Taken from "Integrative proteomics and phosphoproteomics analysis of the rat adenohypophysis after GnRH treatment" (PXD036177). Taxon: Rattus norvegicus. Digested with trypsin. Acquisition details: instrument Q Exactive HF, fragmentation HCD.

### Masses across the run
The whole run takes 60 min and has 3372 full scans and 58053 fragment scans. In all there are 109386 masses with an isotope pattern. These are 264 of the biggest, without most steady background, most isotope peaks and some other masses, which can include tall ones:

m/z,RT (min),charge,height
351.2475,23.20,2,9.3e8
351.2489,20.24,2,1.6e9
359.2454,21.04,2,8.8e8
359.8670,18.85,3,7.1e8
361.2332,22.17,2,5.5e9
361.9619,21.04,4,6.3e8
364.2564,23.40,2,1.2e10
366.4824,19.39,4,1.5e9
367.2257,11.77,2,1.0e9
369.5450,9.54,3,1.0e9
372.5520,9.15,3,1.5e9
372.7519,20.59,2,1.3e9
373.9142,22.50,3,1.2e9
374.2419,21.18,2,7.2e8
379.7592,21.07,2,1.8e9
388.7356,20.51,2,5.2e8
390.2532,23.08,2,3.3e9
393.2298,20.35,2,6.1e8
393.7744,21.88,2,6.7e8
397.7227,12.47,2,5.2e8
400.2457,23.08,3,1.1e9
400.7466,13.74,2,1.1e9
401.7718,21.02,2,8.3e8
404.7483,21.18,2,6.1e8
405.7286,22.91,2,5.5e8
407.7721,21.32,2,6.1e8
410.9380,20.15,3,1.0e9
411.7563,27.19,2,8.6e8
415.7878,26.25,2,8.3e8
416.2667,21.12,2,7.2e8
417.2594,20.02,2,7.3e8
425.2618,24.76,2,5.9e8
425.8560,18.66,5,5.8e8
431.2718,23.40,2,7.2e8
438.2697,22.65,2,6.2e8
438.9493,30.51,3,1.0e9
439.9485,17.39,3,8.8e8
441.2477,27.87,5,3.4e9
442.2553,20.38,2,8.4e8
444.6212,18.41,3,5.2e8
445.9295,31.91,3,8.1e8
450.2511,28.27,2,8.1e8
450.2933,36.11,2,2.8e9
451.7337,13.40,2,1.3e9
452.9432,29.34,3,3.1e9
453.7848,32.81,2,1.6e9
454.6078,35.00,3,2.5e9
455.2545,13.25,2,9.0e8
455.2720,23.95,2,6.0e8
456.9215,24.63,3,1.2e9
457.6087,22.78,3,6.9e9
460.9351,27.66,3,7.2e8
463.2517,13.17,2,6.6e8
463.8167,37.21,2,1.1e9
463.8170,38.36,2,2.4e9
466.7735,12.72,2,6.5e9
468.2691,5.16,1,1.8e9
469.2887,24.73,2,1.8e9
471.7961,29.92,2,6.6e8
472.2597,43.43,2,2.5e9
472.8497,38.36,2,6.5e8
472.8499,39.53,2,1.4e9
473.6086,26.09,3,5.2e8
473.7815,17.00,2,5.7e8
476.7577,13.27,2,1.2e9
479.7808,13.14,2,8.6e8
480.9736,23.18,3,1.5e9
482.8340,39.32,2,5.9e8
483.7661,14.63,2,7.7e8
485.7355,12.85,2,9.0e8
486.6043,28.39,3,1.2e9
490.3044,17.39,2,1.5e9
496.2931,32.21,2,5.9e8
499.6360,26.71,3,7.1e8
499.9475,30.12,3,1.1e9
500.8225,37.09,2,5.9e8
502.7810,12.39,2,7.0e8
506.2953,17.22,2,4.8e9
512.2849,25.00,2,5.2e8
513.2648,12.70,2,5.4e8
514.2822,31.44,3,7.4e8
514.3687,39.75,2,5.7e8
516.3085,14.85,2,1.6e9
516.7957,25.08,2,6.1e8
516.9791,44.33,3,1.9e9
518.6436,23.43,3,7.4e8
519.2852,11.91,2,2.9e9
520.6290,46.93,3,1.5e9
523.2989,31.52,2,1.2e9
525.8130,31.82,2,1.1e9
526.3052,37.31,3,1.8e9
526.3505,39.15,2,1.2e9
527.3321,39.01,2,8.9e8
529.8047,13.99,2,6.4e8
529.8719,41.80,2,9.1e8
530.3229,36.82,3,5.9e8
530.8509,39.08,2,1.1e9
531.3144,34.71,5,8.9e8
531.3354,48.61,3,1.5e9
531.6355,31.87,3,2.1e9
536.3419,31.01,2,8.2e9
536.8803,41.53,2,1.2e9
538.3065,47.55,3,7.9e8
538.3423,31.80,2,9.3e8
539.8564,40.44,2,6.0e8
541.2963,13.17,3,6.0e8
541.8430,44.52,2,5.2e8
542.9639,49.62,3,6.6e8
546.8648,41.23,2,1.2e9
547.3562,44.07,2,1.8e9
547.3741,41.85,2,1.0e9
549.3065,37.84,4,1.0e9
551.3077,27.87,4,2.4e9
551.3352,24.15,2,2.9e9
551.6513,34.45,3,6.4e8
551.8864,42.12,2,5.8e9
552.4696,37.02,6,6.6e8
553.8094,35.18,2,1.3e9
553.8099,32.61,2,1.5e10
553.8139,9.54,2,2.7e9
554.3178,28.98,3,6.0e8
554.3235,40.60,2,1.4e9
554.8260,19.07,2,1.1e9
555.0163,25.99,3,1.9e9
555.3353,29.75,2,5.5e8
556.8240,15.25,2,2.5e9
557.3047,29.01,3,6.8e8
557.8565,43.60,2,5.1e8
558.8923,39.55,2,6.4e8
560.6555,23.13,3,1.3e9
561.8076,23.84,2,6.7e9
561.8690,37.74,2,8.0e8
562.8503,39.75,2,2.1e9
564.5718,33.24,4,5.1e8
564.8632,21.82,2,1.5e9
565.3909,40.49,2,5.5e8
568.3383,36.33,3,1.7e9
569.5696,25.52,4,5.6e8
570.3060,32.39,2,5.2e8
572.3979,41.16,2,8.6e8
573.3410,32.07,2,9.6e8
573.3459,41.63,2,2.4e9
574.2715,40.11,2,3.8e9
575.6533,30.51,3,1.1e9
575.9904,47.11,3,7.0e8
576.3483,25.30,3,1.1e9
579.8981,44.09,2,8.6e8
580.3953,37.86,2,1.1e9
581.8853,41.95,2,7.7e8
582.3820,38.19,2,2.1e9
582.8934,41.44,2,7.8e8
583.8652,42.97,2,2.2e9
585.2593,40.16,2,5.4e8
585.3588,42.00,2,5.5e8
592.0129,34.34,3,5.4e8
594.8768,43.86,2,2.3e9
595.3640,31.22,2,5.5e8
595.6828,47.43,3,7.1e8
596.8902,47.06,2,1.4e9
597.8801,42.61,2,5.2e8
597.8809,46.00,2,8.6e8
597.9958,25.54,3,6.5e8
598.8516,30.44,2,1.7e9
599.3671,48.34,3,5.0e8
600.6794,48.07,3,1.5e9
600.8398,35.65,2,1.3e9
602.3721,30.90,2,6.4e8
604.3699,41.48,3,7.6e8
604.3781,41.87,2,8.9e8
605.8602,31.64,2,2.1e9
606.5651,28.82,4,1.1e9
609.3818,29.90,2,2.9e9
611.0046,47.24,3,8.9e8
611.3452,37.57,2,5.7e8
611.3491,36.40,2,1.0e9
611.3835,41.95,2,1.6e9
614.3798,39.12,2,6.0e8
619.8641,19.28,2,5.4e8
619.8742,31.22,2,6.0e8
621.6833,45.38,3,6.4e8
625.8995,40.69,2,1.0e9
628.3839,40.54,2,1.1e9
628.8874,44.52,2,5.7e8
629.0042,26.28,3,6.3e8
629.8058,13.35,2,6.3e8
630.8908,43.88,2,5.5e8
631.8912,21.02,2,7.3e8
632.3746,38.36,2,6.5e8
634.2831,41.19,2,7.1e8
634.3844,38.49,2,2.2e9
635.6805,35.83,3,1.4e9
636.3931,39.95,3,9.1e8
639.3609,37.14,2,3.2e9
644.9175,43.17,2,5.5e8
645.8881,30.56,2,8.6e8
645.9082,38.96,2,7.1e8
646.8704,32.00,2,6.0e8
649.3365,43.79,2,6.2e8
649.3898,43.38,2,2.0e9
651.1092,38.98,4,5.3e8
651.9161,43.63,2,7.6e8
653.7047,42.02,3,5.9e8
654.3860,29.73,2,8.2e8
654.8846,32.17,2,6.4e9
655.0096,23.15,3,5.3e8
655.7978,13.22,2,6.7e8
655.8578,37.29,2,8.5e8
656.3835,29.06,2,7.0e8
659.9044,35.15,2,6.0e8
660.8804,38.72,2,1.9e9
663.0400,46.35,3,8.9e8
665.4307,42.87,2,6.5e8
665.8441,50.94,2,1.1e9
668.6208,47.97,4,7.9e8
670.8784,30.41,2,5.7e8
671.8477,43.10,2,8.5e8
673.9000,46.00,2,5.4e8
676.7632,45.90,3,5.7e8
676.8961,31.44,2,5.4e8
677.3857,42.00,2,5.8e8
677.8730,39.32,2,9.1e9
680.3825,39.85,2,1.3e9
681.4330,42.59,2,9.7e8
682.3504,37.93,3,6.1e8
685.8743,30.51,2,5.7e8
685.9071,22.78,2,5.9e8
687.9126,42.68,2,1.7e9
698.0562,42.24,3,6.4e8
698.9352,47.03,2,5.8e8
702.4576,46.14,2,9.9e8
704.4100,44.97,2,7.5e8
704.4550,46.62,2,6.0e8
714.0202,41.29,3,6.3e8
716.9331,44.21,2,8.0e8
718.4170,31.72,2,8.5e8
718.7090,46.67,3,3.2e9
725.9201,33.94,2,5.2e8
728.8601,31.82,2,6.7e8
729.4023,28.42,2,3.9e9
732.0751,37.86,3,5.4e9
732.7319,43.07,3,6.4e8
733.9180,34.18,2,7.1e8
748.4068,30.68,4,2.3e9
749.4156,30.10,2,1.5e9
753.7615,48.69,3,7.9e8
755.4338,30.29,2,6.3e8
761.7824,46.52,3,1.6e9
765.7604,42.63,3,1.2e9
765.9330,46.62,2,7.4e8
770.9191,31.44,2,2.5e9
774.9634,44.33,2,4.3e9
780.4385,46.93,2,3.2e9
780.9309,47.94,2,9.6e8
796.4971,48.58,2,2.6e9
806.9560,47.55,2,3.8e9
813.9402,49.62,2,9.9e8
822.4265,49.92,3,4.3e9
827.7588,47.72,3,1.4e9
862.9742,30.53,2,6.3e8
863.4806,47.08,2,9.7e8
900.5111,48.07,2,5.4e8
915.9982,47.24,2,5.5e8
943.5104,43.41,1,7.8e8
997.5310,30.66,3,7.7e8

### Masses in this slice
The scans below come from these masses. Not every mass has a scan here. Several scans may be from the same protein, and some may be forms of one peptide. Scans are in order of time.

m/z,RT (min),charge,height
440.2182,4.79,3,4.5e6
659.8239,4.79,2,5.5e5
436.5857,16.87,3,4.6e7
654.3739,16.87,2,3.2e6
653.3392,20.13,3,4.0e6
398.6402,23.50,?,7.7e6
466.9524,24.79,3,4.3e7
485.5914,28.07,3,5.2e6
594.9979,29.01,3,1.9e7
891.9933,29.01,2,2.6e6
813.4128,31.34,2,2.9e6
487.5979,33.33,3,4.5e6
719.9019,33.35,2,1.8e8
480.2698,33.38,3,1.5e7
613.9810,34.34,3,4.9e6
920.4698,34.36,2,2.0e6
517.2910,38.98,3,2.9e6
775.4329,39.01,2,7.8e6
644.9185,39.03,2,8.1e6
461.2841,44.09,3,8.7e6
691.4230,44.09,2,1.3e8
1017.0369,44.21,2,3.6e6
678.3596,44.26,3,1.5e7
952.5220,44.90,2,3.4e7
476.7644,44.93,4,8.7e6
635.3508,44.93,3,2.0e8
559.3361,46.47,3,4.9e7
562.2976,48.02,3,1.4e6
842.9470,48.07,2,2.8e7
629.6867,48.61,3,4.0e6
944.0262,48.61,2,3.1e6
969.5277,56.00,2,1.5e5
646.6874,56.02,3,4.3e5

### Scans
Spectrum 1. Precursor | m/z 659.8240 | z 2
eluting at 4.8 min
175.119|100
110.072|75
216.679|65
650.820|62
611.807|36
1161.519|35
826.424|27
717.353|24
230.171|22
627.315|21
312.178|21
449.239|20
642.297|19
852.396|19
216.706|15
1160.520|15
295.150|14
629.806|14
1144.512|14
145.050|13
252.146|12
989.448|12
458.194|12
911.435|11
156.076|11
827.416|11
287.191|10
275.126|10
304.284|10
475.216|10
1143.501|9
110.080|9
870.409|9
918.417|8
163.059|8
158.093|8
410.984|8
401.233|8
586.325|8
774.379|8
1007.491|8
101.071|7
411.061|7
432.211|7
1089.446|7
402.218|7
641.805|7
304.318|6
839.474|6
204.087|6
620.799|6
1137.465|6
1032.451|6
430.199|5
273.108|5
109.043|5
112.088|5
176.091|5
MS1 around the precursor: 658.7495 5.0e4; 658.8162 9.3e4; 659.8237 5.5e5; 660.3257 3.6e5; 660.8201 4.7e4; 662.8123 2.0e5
Peak assignments: {"y(1)": 175.12, "y(2)": 312.18, "y(3)": 449.24, "y(8)": 918.42, "y(9)": 1032.45, "b(1)": 287.19, "b(2)": 401.23, "b(5)": 586.33, "b(7)": 870.41, "b(9)": 1144.51, "y(1)-NH3": 158.09, "y(2)-NH3": 295.15, "y(3)-NH3": 432.21, "b(7)-H2O": 852.40, "b(8)-H2O": 989.45, "parent-H2O++": 650.82, "internal HH": 275.13, "imm(H)": 110.07, "imm(R-NH3)": 112.09, "tag ion": 230.17}
Peptide: [TMT6plex]-GNAGGM[Oxidation]HHHR, firm
Source protein: Large ribosomal subunit protein uL15 (Rpl27a, P18445)

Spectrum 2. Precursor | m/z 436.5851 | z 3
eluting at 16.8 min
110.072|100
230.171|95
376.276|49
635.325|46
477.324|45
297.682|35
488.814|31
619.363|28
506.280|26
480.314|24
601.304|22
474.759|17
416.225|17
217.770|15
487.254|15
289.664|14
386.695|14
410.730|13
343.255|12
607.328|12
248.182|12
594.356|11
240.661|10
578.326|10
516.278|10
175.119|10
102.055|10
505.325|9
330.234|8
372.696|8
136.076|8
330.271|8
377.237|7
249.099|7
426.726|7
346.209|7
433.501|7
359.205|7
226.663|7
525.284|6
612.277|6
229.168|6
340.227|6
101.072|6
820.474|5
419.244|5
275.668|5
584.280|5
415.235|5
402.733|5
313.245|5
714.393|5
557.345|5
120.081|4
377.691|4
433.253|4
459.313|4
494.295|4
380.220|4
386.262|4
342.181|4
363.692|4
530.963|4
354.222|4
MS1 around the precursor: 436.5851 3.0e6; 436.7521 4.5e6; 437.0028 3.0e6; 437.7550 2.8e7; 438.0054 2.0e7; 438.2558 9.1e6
Peak assignments: {"y(1)": 175.12, "y(3)": 359.21, "y(4)": 416.23, "y(6)": 601.30, "y(7)": 714.39, "b(1)": 343.26, "b(2)": 480.31, "b(2)++": 240.66, "b(3)": 594.36, "b(3)++": 297.68, "b(4)++": 354.22, "y(3)-NH3": 342.18, "y(6)-NH3": 584.28, "b(5)-NH3++": 402.73, "imm(H)": 110.07, "tag ion": 230.17}
Peptide: [TMT6plex]-LHNLNAGPSR, firm
Source protein: Glycerol-3-phosphate dehydrogenase, mitochondrial (Gpd2, P35571)

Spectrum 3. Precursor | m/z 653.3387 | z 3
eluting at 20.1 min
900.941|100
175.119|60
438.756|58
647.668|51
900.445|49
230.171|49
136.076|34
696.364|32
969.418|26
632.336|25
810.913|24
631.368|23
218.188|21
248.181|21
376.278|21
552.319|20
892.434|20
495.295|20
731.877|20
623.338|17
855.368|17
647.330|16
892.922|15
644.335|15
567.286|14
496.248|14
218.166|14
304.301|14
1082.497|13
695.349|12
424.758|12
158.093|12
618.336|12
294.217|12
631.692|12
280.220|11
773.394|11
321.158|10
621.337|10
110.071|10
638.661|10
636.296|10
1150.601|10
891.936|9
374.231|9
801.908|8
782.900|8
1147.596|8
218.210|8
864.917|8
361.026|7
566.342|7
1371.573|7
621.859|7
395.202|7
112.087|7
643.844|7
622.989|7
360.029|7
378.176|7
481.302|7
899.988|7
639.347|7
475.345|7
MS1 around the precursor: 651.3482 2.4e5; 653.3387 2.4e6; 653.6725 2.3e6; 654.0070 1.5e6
Peak assignments: {"y(1)": 175.12, "y(3)": 395.20, "y(4)": 496.25, "y(5)": 567.29, "y(6)": 695.35, "y(7)": 855.37, "y(8)": 969.42, "y(9)": 1082.50, "y(11)": 1371.57, "b(1)++": 294.22, "b(2)++": 374.23, "b(3)++": 438.76, "b(4)++": 495.30, "b(5)++": 552.32, "b(6)++": 632.34, "b(7)++": 696.36, "b(8)++": 731.88, "b(10)++": 810.91, "b(11)++": 892.43, "y(1)-NH3": 158.09, "y(2)-NH3": 321.16, "y(3)-NH3": 378.18, "b(9)-H2O++": 773.39, "b(10)-H2O++": 801.91, "parent-H2O+++": 647.33, "parent-NH3+++": 647.67, "imm(R-NH3)": 112.09, "imm(Y)": 136.08, "tag ion": 230.17}
Peptide: [TMT6plex]-K[TMT6plex]C[Carbamidomethyl]ELNC[Carbamidomethyl]QATGYR, firm
Source protein: Thrombospondin type-1 domain-containing protein 4 (Thsd4, A0A8I6AN95)

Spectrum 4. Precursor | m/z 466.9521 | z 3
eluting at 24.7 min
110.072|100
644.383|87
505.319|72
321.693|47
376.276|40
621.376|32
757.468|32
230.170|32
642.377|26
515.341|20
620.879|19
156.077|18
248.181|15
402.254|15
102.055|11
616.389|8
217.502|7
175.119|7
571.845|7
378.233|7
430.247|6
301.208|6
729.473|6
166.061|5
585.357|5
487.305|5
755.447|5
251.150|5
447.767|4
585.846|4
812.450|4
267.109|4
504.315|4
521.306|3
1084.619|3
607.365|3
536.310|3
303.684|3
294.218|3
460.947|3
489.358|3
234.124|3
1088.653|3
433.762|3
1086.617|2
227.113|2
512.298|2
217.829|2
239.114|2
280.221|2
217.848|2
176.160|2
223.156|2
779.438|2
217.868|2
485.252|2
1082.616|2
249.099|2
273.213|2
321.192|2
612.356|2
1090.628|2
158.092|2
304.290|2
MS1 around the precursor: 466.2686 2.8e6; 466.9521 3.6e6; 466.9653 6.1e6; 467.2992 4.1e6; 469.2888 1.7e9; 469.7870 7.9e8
Peak assignments: {"y(1)": 376.28, "y(2)": 505.32, "y(3)": 642.38, "y(3)++": 321.69, "y(4)++": 378.23, "b(1)": 301.21, "b(2)": 402.25, "b(3)": 515.34, "b(4)": 644.38, "b(5)": 757.47, "b(6)++": 447.77, "y(2)-H2O": 487.31, "a(1)": 273.21, "a(4)": 616.39, "a(5)": 729.47, "parent-H2O+++": 460.95, "internal IH-CO": 223.16, "internal HE-CO": 239.11, "internal HE-H2O": 249.10, "internal IH": 251.15, "internal HE": 267.11, "imm(E)": 102.06, "imm(H)": 110.07, "tag ion": 230.17}
Peptide: [TMT6plex]-ATIEIHEK[TMT6plex], firm
Source protein: Neural cell adhesion molecule L1-like protein (Chl1, A0A8I6A9A6)

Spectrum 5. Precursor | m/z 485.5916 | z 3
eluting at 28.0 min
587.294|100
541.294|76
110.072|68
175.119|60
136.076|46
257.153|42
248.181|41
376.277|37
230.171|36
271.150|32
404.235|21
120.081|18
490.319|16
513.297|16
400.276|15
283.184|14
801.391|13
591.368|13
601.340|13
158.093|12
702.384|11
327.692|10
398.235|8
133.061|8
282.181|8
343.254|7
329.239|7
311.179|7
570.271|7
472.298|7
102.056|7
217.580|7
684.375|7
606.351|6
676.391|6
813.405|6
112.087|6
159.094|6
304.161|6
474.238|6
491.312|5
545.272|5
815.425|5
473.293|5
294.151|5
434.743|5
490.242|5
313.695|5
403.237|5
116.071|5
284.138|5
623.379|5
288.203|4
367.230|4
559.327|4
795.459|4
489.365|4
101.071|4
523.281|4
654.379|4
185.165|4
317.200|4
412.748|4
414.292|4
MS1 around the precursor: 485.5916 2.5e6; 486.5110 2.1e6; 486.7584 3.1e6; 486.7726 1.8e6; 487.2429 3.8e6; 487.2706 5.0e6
Peak assignments: {"y(1)": 175.12, "y(2)": 304.16, "y(3)": 490.24, "y(4)": 587.29, "y(4)++": 294.15, "y(6)": 801.39, "b(1)": 317.20, "b(2)": 404.24, "b(3)": 541.29, "b(3)++": 271.15, "b(4)": 654.38, "b(4)++": 327.69, "b(6)++": 434.74, "y(1)-NH3": 158.09, "y(4)-NH3": 570.27, "b(3)-H2O": 523.28, "a(3)": 513.30, "internal PW": 284.14, "imm(E)": 102.06, "imm(H)": 110.07, "imm(R-NH3)": 112.09, "imm(W)": 159.09, "tag ion": 230.17}
Peptide: [TMT6plex]-SSHIVDPWER, firm
Source protein: Integrator complex subunit 10 (Ints10, A0ABK0M081)

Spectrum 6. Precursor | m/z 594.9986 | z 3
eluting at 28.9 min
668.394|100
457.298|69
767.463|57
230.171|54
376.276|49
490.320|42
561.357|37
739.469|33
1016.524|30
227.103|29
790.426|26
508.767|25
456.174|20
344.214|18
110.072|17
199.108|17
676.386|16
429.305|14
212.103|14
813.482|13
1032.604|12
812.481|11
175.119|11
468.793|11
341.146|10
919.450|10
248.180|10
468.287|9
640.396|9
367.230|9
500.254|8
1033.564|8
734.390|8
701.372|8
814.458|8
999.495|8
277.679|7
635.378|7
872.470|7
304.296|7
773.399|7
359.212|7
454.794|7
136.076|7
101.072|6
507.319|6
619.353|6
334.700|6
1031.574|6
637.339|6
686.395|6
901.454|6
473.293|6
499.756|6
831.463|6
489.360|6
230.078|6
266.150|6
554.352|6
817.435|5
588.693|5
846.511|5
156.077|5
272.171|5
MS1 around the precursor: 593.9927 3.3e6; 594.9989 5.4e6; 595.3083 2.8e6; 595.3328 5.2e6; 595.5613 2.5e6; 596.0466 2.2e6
Peak assignments: {"y(1)": 376.28, "y(2)": 490.32, "y(3)": 561.36, "y(4)": 676.39, "y(5)": 790.43, "y(7)": 1016.52, "y(7)++": 508.77, "b(1)": 344.21, "b(2)": 457.30, "b(3)": 554.35, "b(4)": 668.39, "b(5)": 767.46, "y(2)-NH3": 473.29, "y(5)-NH3": 773.40, "y(6)-H2O": 901.45, "y(7)-NH3": 999.50, "y(7)-H2O++": 499.76, "y(7)-NH3++": 500.25, "b(6)-H2O": 846.51, "a(2)": 429.31, "a(4)": 640.40, "a(5)": 739.47, "internal PE-CO": 199.11, "internal PN": 212.10, "internal PE": 227.10, "internal ND": 230.08, "internal PEN": 341.15, "internal PEND": 456.17, "tag ion": 230.17}
Peptide: [TMT6plex]-NIPNVPENDANK[TMT6plex], firm
Source protein: Protein GOLM2 (Golm2, D3ZW58)

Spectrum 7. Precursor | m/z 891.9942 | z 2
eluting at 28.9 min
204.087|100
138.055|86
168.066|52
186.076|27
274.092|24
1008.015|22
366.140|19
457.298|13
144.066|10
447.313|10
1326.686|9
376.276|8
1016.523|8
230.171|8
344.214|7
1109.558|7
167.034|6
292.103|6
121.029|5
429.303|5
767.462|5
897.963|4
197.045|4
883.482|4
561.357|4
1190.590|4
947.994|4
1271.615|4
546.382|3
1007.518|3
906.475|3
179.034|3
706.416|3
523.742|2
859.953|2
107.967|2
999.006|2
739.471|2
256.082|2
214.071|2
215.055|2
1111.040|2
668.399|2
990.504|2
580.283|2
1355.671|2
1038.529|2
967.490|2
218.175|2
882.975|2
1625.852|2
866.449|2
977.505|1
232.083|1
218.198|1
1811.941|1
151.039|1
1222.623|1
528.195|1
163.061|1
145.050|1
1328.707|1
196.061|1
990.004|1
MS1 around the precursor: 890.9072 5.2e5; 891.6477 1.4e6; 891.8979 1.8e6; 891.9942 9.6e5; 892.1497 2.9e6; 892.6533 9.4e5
The same neutral mass as scan 6, at another charge and at about the same time. Recurring here: that scan's b(1), b(2), b(4), b(5), y(1), y(3) and y(7).
Peak assignments: {"y(1)": 376.28, "y(3)": 561.36, "y(7)": 1016.52, "y(10)": 1326.69, "b(1)": 344.21, "b(2)": 457.30, "b(4)": 668.40, "b(5)": 767.46, "b(9)": 1222.62, "a(2)": 429.30, "a(5)": 739.47, "parent-NH3++": 883.48, "tag ion": 230.17}
Peptide: [TMT6plex]-NIPNVPENDANK[TMT6plex], good
Source protein: Protein GOLM2 (Golm2, D3ZW58)

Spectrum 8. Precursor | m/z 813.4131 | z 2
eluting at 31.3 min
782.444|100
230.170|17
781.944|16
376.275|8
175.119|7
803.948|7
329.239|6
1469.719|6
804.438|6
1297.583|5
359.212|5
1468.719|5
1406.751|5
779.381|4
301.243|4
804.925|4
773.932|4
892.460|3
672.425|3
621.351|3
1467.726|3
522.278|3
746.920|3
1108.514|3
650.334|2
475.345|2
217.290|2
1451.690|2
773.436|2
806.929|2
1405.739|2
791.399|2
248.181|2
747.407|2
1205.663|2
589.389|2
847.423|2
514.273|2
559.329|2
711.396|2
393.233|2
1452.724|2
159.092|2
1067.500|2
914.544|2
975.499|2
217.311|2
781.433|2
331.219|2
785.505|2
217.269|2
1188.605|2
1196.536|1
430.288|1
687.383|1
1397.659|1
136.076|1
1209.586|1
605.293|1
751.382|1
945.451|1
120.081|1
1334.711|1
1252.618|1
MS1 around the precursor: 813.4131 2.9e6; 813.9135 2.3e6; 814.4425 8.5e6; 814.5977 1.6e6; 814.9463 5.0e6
Peak assignments: {"y(1)": 175.12, "y(8)": 1067.50, "y(9)": 1196.54, "y(10)": 1297.58, "b(1)": 329.24, "b(2)": 430.29, "b(3)": 559.33, "b(4)": 687.38, "b(5)": 847.42, "b(7)": 1108.51, "b(8)": 1209.59, "b(10)": 1451.69, "a(1)": 301.24, "imm(F)": 120.08, "tag ion": 230.17}
Peptide: [TMT6plex]-VTEQC[Carbamidomethyl]FNTLER, good
Source protein: Integrator complex subunit 10 (Ints10, A0ABK0M081)

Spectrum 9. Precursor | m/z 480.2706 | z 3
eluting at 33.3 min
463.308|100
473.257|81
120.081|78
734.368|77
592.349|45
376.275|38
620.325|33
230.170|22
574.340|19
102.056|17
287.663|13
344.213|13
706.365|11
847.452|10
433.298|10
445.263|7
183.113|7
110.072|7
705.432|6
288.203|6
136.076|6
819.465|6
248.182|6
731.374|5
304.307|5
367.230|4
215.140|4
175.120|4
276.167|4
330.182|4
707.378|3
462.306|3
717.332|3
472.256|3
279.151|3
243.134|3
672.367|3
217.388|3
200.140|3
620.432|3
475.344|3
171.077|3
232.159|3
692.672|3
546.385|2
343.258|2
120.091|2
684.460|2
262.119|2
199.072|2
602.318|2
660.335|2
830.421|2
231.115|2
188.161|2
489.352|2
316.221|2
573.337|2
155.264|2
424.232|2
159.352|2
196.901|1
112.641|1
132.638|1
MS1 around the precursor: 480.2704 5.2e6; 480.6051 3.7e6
Peak assignments: {"y(1)": 376.28, "y(2)": 463.31, "y(2)++": 232.16, "y(3)": 592.35, "y(4)": 705.43, "b(1)": 344.21, "b(2)": 473.26, "b(3)": 620.33, "b(4)": 734.37, "b(5)": 847.45, "y(3)-H2O": 574.34, "b(3)-H2O": 602.32, "b(5)-NH3": 830.42, "a(1)": 316.22, "a(2)": 445.26, "internal LE-CO": 215.14, "internal LE": 243.13, "internal FN": 262.12, "imm(E)": 102.06, "imm(F)": 120.08, "tag ion": 230.17}
Peptide: [TMT6plex]-NEFNLESK[TMT6plex], firm
Source protein: Ras-related protein Rab-11B (Rab11b, O35509) (or a close relative)

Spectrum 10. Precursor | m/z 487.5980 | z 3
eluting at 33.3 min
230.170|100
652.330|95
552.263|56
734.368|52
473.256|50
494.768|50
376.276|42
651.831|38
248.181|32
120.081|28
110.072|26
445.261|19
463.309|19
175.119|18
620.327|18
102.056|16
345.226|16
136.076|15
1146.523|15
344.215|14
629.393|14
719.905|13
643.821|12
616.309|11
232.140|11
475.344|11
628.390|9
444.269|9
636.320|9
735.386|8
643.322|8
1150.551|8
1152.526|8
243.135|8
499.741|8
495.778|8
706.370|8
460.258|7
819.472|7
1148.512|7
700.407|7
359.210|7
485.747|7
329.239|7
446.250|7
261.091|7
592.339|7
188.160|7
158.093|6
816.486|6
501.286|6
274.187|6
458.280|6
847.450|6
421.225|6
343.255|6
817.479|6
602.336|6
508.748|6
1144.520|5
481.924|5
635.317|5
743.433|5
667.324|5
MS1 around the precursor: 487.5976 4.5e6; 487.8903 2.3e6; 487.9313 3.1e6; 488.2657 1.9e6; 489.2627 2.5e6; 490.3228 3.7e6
Against scan 9, the neutral mass is about 21.98 Da heavier. Recurring here: scan 9's b(1), b(2), b(3), b(4), b(5), y(1) and y(2).
Peak assignments: {"y(1)": 376.28, "y(2)": 463.31, "y(6)++": 494.77, "b(1)": 344.22, "b(2)": 473.26, "b(3)": 620.33, "b(4)": 734.37, "b(5)": 847.45, "a(2)": 445.26, "a(4)": 706.37, "parent-NH3+++": 481.92, "imm(E)": 102.06, "imm(F)": 120.08, "tag ion": 230.17}
Peptide: [TMT6plex]-NEFNLESK[TMT6plex] + a sodium ion in place of a proton (+21.982 Da) (site open), good
Source protein: Ras-related protein Rab-11B (Rab11b, O35509) (or a close relative)

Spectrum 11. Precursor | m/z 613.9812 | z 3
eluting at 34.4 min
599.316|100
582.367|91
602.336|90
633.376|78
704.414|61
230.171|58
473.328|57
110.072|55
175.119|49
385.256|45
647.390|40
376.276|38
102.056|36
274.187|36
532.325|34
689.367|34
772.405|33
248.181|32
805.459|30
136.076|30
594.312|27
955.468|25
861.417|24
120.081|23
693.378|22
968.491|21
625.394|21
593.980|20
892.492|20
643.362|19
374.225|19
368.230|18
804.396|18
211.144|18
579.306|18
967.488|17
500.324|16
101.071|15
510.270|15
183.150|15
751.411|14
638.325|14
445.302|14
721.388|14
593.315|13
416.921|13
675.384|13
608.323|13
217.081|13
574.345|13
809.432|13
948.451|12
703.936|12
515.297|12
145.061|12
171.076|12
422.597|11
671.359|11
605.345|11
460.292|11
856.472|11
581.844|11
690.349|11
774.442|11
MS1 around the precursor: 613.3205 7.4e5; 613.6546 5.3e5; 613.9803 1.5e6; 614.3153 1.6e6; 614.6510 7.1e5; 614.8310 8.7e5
Peak assignments: {"y(1)": 175.12, "y(3)": 385.26, "y(4)": 532.33, "y(5)": 633.38, "y(6)": 704.41, "y(7)": 805.46, "y(8)": 892.49, "b(2)": 374.23, "b(4)": 602.34, "b(5)": 689.37, "b(6)": 804.40, "b(7)": 861.42, "b(8)": 948.45, "y(3)-NH3": 368.23, "y(4)-NH3": 515.30, "b(5)-H2O": 671.36, "a(3)": 445.30, "a(4)": 574.35, "imm(E)": 102.06, "imm(F)": 120.08, "tag ion": 230.17}
Peptide: [TMT6plex]-GSVESN[Deamidated]GSSTATFPLR, firm
Source protein: Neural cell adhesion molecule L1-like protein (Chl1, A0A8I6A9A6)

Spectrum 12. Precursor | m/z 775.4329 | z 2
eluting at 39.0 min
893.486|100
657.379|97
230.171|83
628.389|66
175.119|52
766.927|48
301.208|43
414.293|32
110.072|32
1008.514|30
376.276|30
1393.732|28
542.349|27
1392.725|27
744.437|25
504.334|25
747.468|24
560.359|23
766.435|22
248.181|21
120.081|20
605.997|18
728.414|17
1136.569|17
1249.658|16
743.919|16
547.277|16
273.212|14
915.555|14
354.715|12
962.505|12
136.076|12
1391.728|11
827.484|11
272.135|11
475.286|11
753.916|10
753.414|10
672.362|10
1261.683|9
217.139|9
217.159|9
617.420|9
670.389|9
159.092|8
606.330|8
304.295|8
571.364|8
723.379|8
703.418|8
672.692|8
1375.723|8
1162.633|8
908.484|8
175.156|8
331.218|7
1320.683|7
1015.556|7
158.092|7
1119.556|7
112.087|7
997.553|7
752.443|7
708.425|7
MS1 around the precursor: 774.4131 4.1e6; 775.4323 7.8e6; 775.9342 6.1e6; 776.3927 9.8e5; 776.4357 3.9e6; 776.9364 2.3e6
Peak assignments: {"y(1)": 175.12, "y(6)": 723.38, "y(8)": 893.49, "y(9)": 1008.51, "y(10)": 1136.57, "y(11)": 1249.66, "b(1)": 301.21, "b(2)": 414.29, "b(3)": 542.35, "b(4)": 657.38, "b(5)": 728.41, "b(6)": 827.48, "b(8)": 1015.56, "b(9)": 1162.63, "y(1)-NH3": 158.09, "y(2)-NH3": 272.14, "b(8)-H2O": 997.55, "a(1)": 273.21, "imm(R-NH3)": 112.09, "imm(F)": 120.08, "tag ion": 230.17}
Peptide: [TMT6plex]-ALQN[Deamidated]AVSTFVNR, firm
Source protein: Hepatocyte growth factor-regulated tyrosine kinase substrate (Hgs, Q9JJ50)

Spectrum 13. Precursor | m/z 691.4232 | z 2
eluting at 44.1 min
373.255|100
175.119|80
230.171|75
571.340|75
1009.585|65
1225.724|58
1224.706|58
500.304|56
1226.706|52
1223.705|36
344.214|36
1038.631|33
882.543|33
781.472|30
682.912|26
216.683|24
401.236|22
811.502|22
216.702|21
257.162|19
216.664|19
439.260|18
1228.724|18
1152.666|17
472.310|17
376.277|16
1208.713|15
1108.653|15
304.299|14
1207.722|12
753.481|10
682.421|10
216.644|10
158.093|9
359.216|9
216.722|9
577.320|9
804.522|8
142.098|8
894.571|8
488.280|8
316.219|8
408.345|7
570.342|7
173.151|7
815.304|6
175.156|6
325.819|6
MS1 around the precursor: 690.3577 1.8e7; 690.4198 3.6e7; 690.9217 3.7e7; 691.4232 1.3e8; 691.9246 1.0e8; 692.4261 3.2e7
Peak assignments: {"y(1)": 175.12, "y(3)": 373.26, "y(4)": 488.28, "y(7)": 811.50, "y(8)": 882.54, "y(10)": 1038.63, "b(1)": 344.21, "b(2)": 401.24, "b(3)": 500.30, "b(4)": 571.34, "b(6)": 781.47, "b(7)": 894.57, "b(8)": 1009.59, "b(9)": 1108.65, "b(10)": 1207.72, "y(1)-NH3": 158.09, "y(2)-NH3": 257.16, "a(1)": 316.22, "a(3)": 472.31, "a(6)": 753.48, "parent-H2O++": 682.42, "parent-NH3++": 682.91, "tag ion": 230.17}
Peptide: [TMT6plex]-NGVAPIIDVVR, firm
Source protein: Large ribosomal subunit protein uL15 (Rpl27a, P18445)

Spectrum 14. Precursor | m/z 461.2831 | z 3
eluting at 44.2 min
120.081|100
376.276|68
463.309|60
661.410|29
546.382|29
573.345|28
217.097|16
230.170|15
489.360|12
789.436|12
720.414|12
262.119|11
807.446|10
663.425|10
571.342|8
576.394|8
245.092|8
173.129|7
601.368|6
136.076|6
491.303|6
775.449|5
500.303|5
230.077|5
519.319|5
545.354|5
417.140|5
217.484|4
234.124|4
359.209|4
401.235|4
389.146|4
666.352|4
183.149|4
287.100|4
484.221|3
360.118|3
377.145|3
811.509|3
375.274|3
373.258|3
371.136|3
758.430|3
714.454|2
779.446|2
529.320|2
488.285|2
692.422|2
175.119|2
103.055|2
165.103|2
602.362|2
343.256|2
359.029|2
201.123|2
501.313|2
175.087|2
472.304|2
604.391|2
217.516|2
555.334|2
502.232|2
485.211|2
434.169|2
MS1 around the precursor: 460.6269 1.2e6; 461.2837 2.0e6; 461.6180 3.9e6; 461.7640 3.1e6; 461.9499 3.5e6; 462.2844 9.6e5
Same neutral mass as scan 13, in a different charge state and at about the same time. Shared peaks include that scan's b(2), b(3), b(4), y(1), y(3), y(4) and y(7).
Peak assignments: {"y(1)": 175.12, "y(3)": 373.26, "y(4)": 488.29, "y(5)": 601.37, "y(6)": 714.45, "y(7)": 811.51, "b(2)": 401.24, "b(3)": 500.30, "b(4)": 571.34, "a(3)": 472.30, "tag ion": 230.17}
Peptide: [TMT6plex]-NGVAPIIDVVR, good
Source protein: Large ribosomal subunit protein uL15 (Rpl27a, P18445)

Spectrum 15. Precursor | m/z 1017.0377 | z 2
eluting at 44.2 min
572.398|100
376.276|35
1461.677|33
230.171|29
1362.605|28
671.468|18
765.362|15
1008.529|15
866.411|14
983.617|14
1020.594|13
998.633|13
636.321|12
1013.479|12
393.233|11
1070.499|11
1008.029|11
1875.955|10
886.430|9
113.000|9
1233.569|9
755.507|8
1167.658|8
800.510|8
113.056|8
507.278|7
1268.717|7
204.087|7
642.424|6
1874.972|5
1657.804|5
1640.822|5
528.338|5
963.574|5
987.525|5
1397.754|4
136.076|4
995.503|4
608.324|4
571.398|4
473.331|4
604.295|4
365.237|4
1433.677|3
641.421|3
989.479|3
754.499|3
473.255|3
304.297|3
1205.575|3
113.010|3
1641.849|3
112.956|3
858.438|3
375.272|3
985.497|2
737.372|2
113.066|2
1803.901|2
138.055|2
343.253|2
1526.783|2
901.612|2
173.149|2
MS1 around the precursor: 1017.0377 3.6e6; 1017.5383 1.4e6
Peak assignments: {"y(1)": 376.28, "y(3)": 572.40, "y(4)": 671.47, "y(5)": 800.51, "y(6)": 963.57, "y(7)": 1020.59, "y(8)": 1167.66, "y(9)": 1268.72, "y(10)": 1397.75, "y(11)": 1526.78, "y(12)": 1640.82, "b(1)": 393.23, "b(2)": 507.28, "b(3)": 636.32, "b(4)": 765.36, "b(5)": 866.41, "b(6)": 1013.48, "b(7)": 1070.50, "b(8)": 1233.57, "b(9)": 1362.61, "b(10)": 1461.68, "b(12)": 1657.80, "a(1)": 365.24, "a(3)": 608.32, "a(4)": 737.37, "a(8)": 1205.58, "a(10)": 1433.68, "parent-H2O++": 1008.03, "parent-NH3++": 1008.53, "imm(Y)": 136.08, "tag ion": 230.17}
Peptide: [TMT6plex]-YNEETFGYEVPVK[TMT6plex], firm
Source protein: Malectin (Mlec, Q5FVQ4)

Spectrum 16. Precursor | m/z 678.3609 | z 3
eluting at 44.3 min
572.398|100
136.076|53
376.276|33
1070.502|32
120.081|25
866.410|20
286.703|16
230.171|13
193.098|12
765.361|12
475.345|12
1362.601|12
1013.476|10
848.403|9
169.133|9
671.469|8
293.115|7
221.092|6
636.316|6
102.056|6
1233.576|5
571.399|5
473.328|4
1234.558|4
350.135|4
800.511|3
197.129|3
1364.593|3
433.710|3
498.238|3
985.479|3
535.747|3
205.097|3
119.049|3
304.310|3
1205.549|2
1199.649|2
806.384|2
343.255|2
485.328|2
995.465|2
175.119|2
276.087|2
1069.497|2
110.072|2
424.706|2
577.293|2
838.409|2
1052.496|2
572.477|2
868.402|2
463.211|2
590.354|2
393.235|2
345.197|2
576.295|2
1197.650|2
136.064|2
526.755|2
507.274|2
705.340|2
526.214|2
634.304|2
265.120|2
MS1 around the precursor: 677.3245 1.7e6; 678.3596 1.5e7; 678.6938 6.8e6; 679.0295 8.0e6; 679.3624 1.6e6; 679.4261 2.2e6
Same neutral mass as scan 15, in a different charge state and at about the same time. The peaks in common include that scan's b(6), b(7), b(8), b(9), y(1), y(3), y(4) and y(5).
Peak assignments: {"y(1)": 376.28, "y(2)": 475.35, "y(3)": 572.40, "y(3)++": 286.70, "y(4)": 671.47, "y(5)": 800.51, "b(1)": 393.24, "b(2)": 507.27, "b(3)": 636.32, "b(4)": 765.36, "b(5)": 866.41, "b(6)": 1013.48, "b(7)": 1070.50, "b(8)": 1233.58, "b(9)": 1362.60, "b(5)-H2O": 848.40, "b(6)-H2O": 995.47, "b(7)-H2O": 1052.50, "a(6)": 985.48, "internal VP-CO": 169.13, "internal GY-CO": 193.10, "internal VP": 197.13, "internal FG": 205.10, "internal GY": 221.09, "internal YE-CO": 265.12, "internal YE": 293.12, "internal GYE": 350.14, "imm(E)": 102.06, "imm(F)": 120.08, "imm(Y)": 136.08, "tag ion": 230.17}
Peptide: [TMT6plex]-YNEETFGYEVPVK[TMT6plex], firm
Source protein: Malectin (Mlec, Q5FVQ4)

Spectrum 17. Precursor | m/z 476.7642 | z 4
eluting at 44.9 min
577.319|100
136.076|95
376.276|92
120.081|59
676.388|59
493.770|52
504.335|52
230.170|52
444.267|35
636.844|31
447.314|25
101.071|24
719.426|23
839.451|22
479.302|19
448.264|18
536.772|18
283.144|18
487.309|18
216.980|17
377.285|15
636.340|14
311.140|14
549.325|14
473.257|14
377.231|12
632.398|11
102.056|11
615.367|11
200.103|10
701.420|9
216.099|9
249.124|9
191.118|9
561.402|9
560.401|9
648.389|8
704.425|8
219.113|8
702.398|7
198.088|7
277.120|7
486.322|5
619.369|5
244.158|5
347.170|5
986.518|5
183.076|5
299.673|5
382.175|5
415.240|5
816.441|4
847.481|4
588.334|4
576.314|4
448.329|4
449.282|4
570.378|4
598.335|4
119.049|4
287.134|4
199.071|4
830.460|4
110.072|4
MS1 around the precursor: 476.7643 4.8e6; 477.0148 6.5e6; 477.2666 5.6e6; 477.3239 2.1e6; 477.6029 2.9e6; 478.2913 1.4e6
Peak assignments: {"y(1)": 376.28, "y(2)": 504.34, "y(3)": 632.40, "y(4)": 719.43, "y(5)": 847.48, "b(3)": 577.32, "b(4)": 676.39, "b(5)": 839.45, "b(6)": 986.52, "y(2)-H2O": 486.32, "y(2)-NH3": 487.31, "y(2)-NH3++": 244.16, "y(3)-NH3": 615.37, "y(4)-H2O": 701.42, "y(4)-NH3": 702.40, "y(5)-NH3": 830.46, "y(5)-H2O++": 415.24, "a(3)": 549.33, "a(4)": 648.39, "internal FA-CO": 191.12, "internal QS-H2O": 198.09, "internal AQ": 200.10, "internal QS": 216.10, "internal FA": 219.11, "internal YF-CO": 283.14, "internal AQS": 287.13, "internal YF": 311.14, "internal FAQ": 347.17, "internal YFA": 382.18, "imm(Q)": 101.07, "imm(E)": 102.06, "imm(F)": 120.08, "imm(Y)": 136.08, "tag ion": 230.17}
Peptide: [TMT6plex]-FAEVYFAQSQQK[TMT6plex], firm
Source protein: Malectin (Mlec, Q5FVQ4)

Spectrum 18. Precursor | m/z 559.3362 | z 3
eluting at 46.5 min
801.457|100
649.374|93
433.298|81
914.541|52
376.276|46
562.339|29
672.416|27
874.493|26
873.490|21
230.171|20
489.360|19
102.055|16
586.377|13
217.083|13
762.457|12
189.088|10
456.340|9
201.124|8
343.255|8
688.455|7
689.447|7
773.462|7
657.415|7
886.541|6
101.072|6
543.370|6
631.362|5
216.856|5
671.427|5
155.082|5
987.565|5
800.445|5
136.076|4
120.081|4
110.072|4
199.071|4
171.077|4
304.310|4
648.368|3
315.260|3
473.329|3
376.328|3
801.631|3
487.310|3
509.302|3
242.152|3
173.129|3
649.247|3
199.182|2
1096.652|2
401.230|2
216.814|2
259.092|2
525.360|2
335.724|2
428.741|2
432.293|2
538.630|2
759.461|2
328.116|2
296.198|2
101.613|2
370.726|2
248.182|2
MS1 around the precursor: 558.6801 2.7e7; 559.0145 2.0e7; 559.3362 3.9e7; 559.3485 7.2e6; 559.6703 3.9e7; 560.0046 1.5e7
Peak assignments: {"y(1)": 376.28, "y(2)": 433.30, "y(3)": 562.34, "y(4)": 649.37, "y(5)": 762.46, "b(1)": 343.26, "b(2)": 456.34, "b(3)": 543.37, "b(4)": 672.42, "b(5)": 801.46, "b(6)": 914.54, "y(4)-H2O": 631.36, "y(7)-NH3": 987.57, "b(3)-H2O": 525.36, "b(8)-H2O": 1096.65, "a(1)": 315.26, "a(5)": 773.46, "a(6)": 886.54, "internal LS-CO": 173.13, "internal SE-CO": 189.09, "internal SE-H2O": 199.07, "internal LS": 201.12, "internal SE": 217.08, "internal EE": 259.09, "imm(E)": 102.06, "tag ion": 230.17}
Peptide: [TMT6plex]-ILSEELISEGK[TMT6plex], firm
Source protein: ADP-sugar pyrophosphatase (Nudt5, Q6AY63)

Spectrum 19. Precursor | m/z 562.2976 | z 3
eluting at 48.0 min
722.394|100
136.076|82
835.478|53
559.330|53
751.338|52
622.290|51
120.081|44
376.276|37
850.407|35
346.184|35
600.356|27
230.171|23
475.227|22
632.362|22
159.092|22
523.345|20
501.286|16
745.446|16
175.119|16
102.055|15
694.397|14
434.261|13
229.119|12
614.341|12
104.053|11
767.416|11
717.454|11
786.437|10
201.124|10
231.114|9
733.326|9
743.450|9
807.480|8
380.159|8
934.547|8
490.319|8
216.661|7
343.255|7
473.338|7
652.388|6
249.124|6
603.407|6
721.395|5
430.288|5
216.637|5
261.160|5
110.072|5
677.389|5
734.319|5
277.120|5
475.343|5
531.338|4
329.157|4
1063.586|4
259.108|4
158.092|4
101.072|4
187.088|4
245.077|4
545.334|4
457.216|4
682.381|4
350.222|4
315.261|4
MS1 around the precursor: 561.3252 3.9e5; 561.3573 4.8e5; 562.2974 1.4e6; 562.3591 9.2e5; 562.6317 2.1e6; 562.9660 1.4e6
Peak assignments: {"y(1)": 175.12, "y(3)": 346.18, "y(4)": 475.23, "y(5)": 622.29, "y(6)": 751.34, "y(7)": 850.41, "b(1)": 343.26, "b(2)": 430.29, "b(3)": 559.33, "b(4)": 722.39, "b(5)": 835.48, "b(6)": 934.55, "b(7)": 1063.59, "y(1)-NH3": 158.09, "y(3)-NH3": 329.16, "y(4)-H2O": 457.22, "y(6)-H2O": 733.33, "a(1)": 315.26, "a(3)": 531.34, "a(4)": 694.40, "a(5)": 807.48, "internal VE-CO": 201.12, "internal VE": 229.12, "internal EF-CO": 249.12, "internal EF-H2O": 259.11, "internal EF": 277.12, "imm(E)": 102.06, "imm(F)": 120.08, "imm(Y)": 136.08, "tag ion": 230.17}
Peptide: [TMT6plex]-ISEYIVEFEGNR, firm
Source protein: Neural cell adhesion molecule L1-like protein (Chl1, A0A8I6A9A6)

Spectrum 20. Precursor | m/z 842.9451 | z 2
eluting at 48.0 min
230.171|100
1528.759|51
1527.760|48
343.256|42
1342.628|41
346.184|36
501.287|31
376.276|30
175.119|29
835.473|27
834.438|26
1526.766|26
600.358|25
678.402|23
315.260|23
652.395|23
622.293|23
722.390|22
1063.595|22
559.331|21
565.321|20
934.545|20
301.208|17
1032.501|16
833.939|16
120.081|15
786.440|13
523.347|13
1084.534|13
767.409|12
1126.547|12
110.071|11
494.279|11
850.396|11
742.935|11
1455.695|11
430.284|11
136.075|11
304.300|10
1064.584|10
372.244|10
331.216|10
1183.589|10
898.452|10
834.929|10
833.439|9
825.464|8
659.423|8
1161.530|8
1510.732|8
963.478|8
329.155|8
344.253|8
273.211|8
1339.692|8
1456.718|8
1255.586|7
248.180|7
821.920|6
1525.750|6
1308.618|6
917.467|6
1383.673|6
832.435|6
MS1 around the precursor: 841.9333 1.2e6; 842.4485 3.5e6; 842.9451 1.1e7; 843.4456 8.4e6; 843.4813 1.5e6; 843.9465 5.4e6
Same neutral mass as scan 19, in a different charge state and at about the same time. Shared peaks include that scan's b(4), b(5), b(6), b(7), y(1), y(3), y(5) and y(7).
Peak assignments: {"y(1)": 175.12, "y(3)": 346.18, "y(5)": 622.29, "y(7)": 850.40, "y(8)": 963.48, "y(9)": 1126.55, "y(10)": 1255.59, "y(11)": 1342.63, "b(1)": 343.26, "b(2)": 430.28, "b(3)": 559.33, "b(4)": 722.39, "b(5)": 835.47, "b(6)": 934.55, "b(7)": 1063.60, "b(9)": 1339.69, "y(3)-NH3": 329.16, "a(1)": 315.26, "parent-H2O++": 833.94, "parent-NH3++": 834.44, "imm(F)": 120.08, "imm(Y)": 136.08, "tag ion": 230.17}
Peptide: [TMT6plex]-ISEYIVEFEGNR, firm
Source protein: Neural cell adhesion molecule L1-like protein (Chl1, A0A8I6A9A6)

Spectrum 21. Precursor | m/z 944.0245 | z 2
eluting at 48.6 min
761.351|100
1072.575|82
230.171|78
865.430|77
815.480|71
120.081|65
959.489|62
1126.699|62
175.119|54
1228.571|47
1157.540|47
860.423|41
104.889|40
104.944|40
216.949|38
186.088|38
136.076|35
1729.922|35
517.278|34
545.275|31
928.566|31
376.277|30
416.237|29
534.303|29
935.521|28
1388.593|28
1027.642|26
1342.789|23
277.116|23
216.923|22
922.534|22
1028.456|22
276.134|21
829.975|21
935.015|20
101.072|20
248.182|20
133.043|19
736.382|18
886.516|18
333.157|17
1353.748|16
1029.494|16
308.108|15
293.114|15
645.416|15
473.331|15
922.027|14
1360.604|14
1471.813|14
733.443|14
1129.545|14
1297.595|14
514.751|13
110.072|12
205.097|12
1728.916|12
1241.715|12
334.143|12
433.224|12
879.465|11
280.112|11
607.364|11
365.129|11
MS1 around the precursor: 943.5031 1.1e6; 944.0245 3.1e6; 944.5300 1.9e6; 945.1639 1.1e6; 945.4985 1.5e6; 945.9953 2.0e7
Peak assignments: {"y(1)": 175.12, "y(4)": 534.30, "y(7)": 815.48, "y(8)": 928.57, "y(9)": 1027.64, "y(10)": 1126.70, "y(11)": 1241.72, "y(12)": 1342.79, "y(13)": 1471.81, "b(2)": 416.24, "b(3)": 545.28, "b(5)": 761.35, "b(6)": 860.42, "b(7)": 959.49, "b(8)": 1072.58, "b(11)": 1353.75, "a(3)": 517.28, "parent-H2O++": 935.02, "parent-NH3++": 935.52, "imm(Y)": 136.08, "tag ion": 230.17}
Peptide: [TMT6plex]-GEETDVVLPLAPYVR, firm
Source protein: Neural cell adhesion molecule L1-like protein (Chl1, A0A8I6A9A6)

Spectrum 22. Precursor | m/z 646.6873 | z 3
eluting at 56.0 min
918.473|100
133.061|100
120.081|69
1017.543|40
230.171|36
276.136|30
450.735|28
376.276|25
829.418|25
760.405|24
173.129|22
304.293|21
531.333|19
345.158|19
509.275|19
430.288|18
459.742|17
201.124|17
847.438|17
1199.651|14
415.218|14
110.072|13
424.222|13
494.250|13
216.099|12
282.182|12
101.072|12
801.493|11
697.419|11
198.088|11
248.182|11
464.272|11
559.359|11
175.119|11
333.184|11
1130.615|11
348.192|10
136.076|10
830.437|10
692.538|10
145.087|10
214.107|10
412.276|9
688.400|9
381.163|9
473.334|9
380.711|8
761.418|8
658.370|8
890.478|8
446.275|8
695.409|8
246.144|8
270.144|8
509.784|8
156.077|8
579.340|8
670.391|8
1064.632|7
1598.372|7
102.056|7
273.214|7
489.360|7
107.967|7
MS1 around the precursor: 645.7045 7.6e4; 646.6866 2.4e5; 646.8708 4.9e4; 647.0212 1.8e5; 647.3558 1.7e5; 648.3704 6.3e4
Peak assignments: {"y(1)": 133.06, "y(2)": 246.14, "b(2)": 430.29, "b(3)": 531.33, "b(5)": 760.41, "b(6)": 847.44, "b(7)": 918.47, "b(8)": 1017.54, "b(2)-H2O": 412.28, "b(6)-H2O": 829.42, "b(10)-H2O": 1199.65, "a(7)": 890.48, "internal LS-CO": 173.13, "internal TN-H2O": 198.09, "internal LS": 201.12, "internal TN": 216.10, "internal FQ": 276.14, "internal SLF": 348.19, "imm(Q)": 101.07, "imm(F)": 120.08, "tag ion": 230.17}
Peptide: [TMT6plex]-SITNDSAVLSLFQSIN, firm
Source protein: Hepatocyte growth factor-regulated tyrosine kinase substrate (Hgs, Q9JJ50)

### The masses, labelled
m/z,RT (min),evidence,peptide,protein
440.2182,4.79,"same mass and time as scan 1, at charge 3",[TMT6plex]-GNAGGM[Oxidation]HHHR,Rpl27a
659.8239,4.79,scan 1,[TMT6plex]-GNAGGM[Oxidation]HHHR,Rpl27a
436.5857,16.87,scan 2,[TMT6plex]-LHNLNAGPSR,Gpd2
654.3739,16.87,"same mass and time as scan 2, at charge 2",[TMT6plex]-LHNLNAGPSR,Gpd2
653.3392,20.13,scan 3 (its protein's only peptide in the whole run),[TMT6plex]-K[TMT6plex]C[Carbamidomethyl]ELNC[Carbamidomethyl]QATGYR,Thsd4 (rests on one peptide)
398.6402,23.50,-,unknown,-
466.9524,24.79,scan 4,[TMT6plex]-ATIEIHEK[TMT6plex],Chl1
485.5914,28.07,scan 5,[TMT6plex]-SSHIVDPWER,Ints10
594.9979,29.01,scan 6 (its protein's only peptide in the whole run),[TMT6plex]-NIPNVPENDANK[TMT6plex],Golm2 (rests on one peptide)
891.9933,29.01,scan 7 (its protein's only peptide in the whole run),[TMT6plex]-NIPNVPENDANK[TMT6plex],Golm2 (rests on one peptide)
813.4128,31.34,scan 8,[TMT6plex]-VTEQC[Carbamidomethyl]FNTLER,Ints10
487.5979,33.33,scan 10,"[TMT6plex]-NEFNLESK[TMT6plex] plus a sodium ion in place of a proton (+21.982 Da), site not determined",Rab11b (or a close relative)
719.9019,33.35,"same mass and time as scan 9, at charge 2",[TMT6plex]-NEFNLESK[TMT6plex],Rab11b (or a close relative)
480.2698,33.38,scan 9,[TMT6plex]-NEFNLESK[TMT6plex],Rab11b (or a close relative)
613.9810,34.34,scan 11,[TMT6plex]-GSVESN[Deamidated]GSSTATFPLR,Chl1
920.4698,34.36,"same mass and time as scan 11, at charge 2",[TMT6plex]-GSVESN[Deamidated]GSSTATFPLR,Chl1
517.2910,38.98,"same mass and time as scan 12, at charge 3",[TMT6plex]-ALQN[Deamidated]AVSTFVNR,Hgs
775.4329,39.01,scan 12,[TMT6plex]-ALQN[Deamidated]AVSTFVNR,Hgs
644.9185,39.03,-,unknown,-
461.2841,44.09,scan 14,[TMT6plex]-NGVAPIIDVVR,Rpl27a
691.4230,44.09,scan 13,[TMT6plex]-NGVAPIIDVVR,Rpl27a
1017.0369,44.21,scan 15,[TMT6plex]-YNEETFGYEVPVK[TMT6plex],Mlec
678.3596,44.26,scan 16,[TMT6plex]-YNEETFGYEVPVK[TMT6plex],Mlec
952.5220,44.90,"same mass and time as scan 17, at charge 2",[TMT6plex]-FAEVYFAQSQQK[TMT6plex],Mlec
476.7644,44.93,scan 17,[TMT6plex]-FAEVYFAQSQQK[TMT6plex],Mlec
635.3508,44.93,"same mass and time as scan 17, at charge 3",[TMT6plex]-FAEVYFAQSQQK[TMT6plex],Mlec
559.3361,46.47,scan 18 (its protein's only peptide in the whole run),[TMT6plex]-ILSEELISEGK[TMT6plex],Nudt5 (rests on one peptide)
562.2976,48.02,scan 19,[TMT6plex]-ISEYIVEFEGNR,Chl1
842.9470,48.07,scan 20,[TMT6plex]-ISEYIVEFEGNR,Chl1
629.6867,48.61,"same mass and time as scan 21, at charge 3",[TMT6plex]-GEETDVVLPLAPYVR,Chl1
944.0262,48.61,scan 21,[TMT6plex]-GEETDVVLPLAPYVR,Chl1
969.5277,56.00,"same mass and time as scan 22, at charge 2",[TMT6plex]-SITNDSAVLSLFQSIN,Hgs
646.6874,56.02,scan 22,[TMT6plex]-SITNDSAVLSLFQSIN,Hgs

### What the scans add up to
- Scans 1, 13 and 14: 2 peptides of Large ribosomal subunit protein uL15 (Rpl27a, P18445). These scans cover residues 33-42 and 95-105 of its 148 residues.
- Scans 4, 11, 19, 20 and 21: 4 peptides of Neural cell adhesion molecule L1-like protein (Chl1, A0A8I6A9A6). These scans cover residues 301-308, 657-668, 682-696 and 1154-1169 of its 1170 residues.
- Scans 5 and 8: 2 peptides of Integrator complex subunit 10 (Ints10, A0ABK0M081). These scans cover residues 171-181 and 302-311 of its 815 residues.
- Scans 12 and 22: 2 peptides of Hepatocyte growth factor-regulated tyrosine kinase substrate (Hgs, Q9JJ50). These scans cover residues 410-421 and 431-446 of its 776 residues.
- Scans 15, 16 and 17: 2 peptides of Malectin (Mlec, Q5FVQ4). These scans cover residues 103-115 and 126-137 of its 291 residues.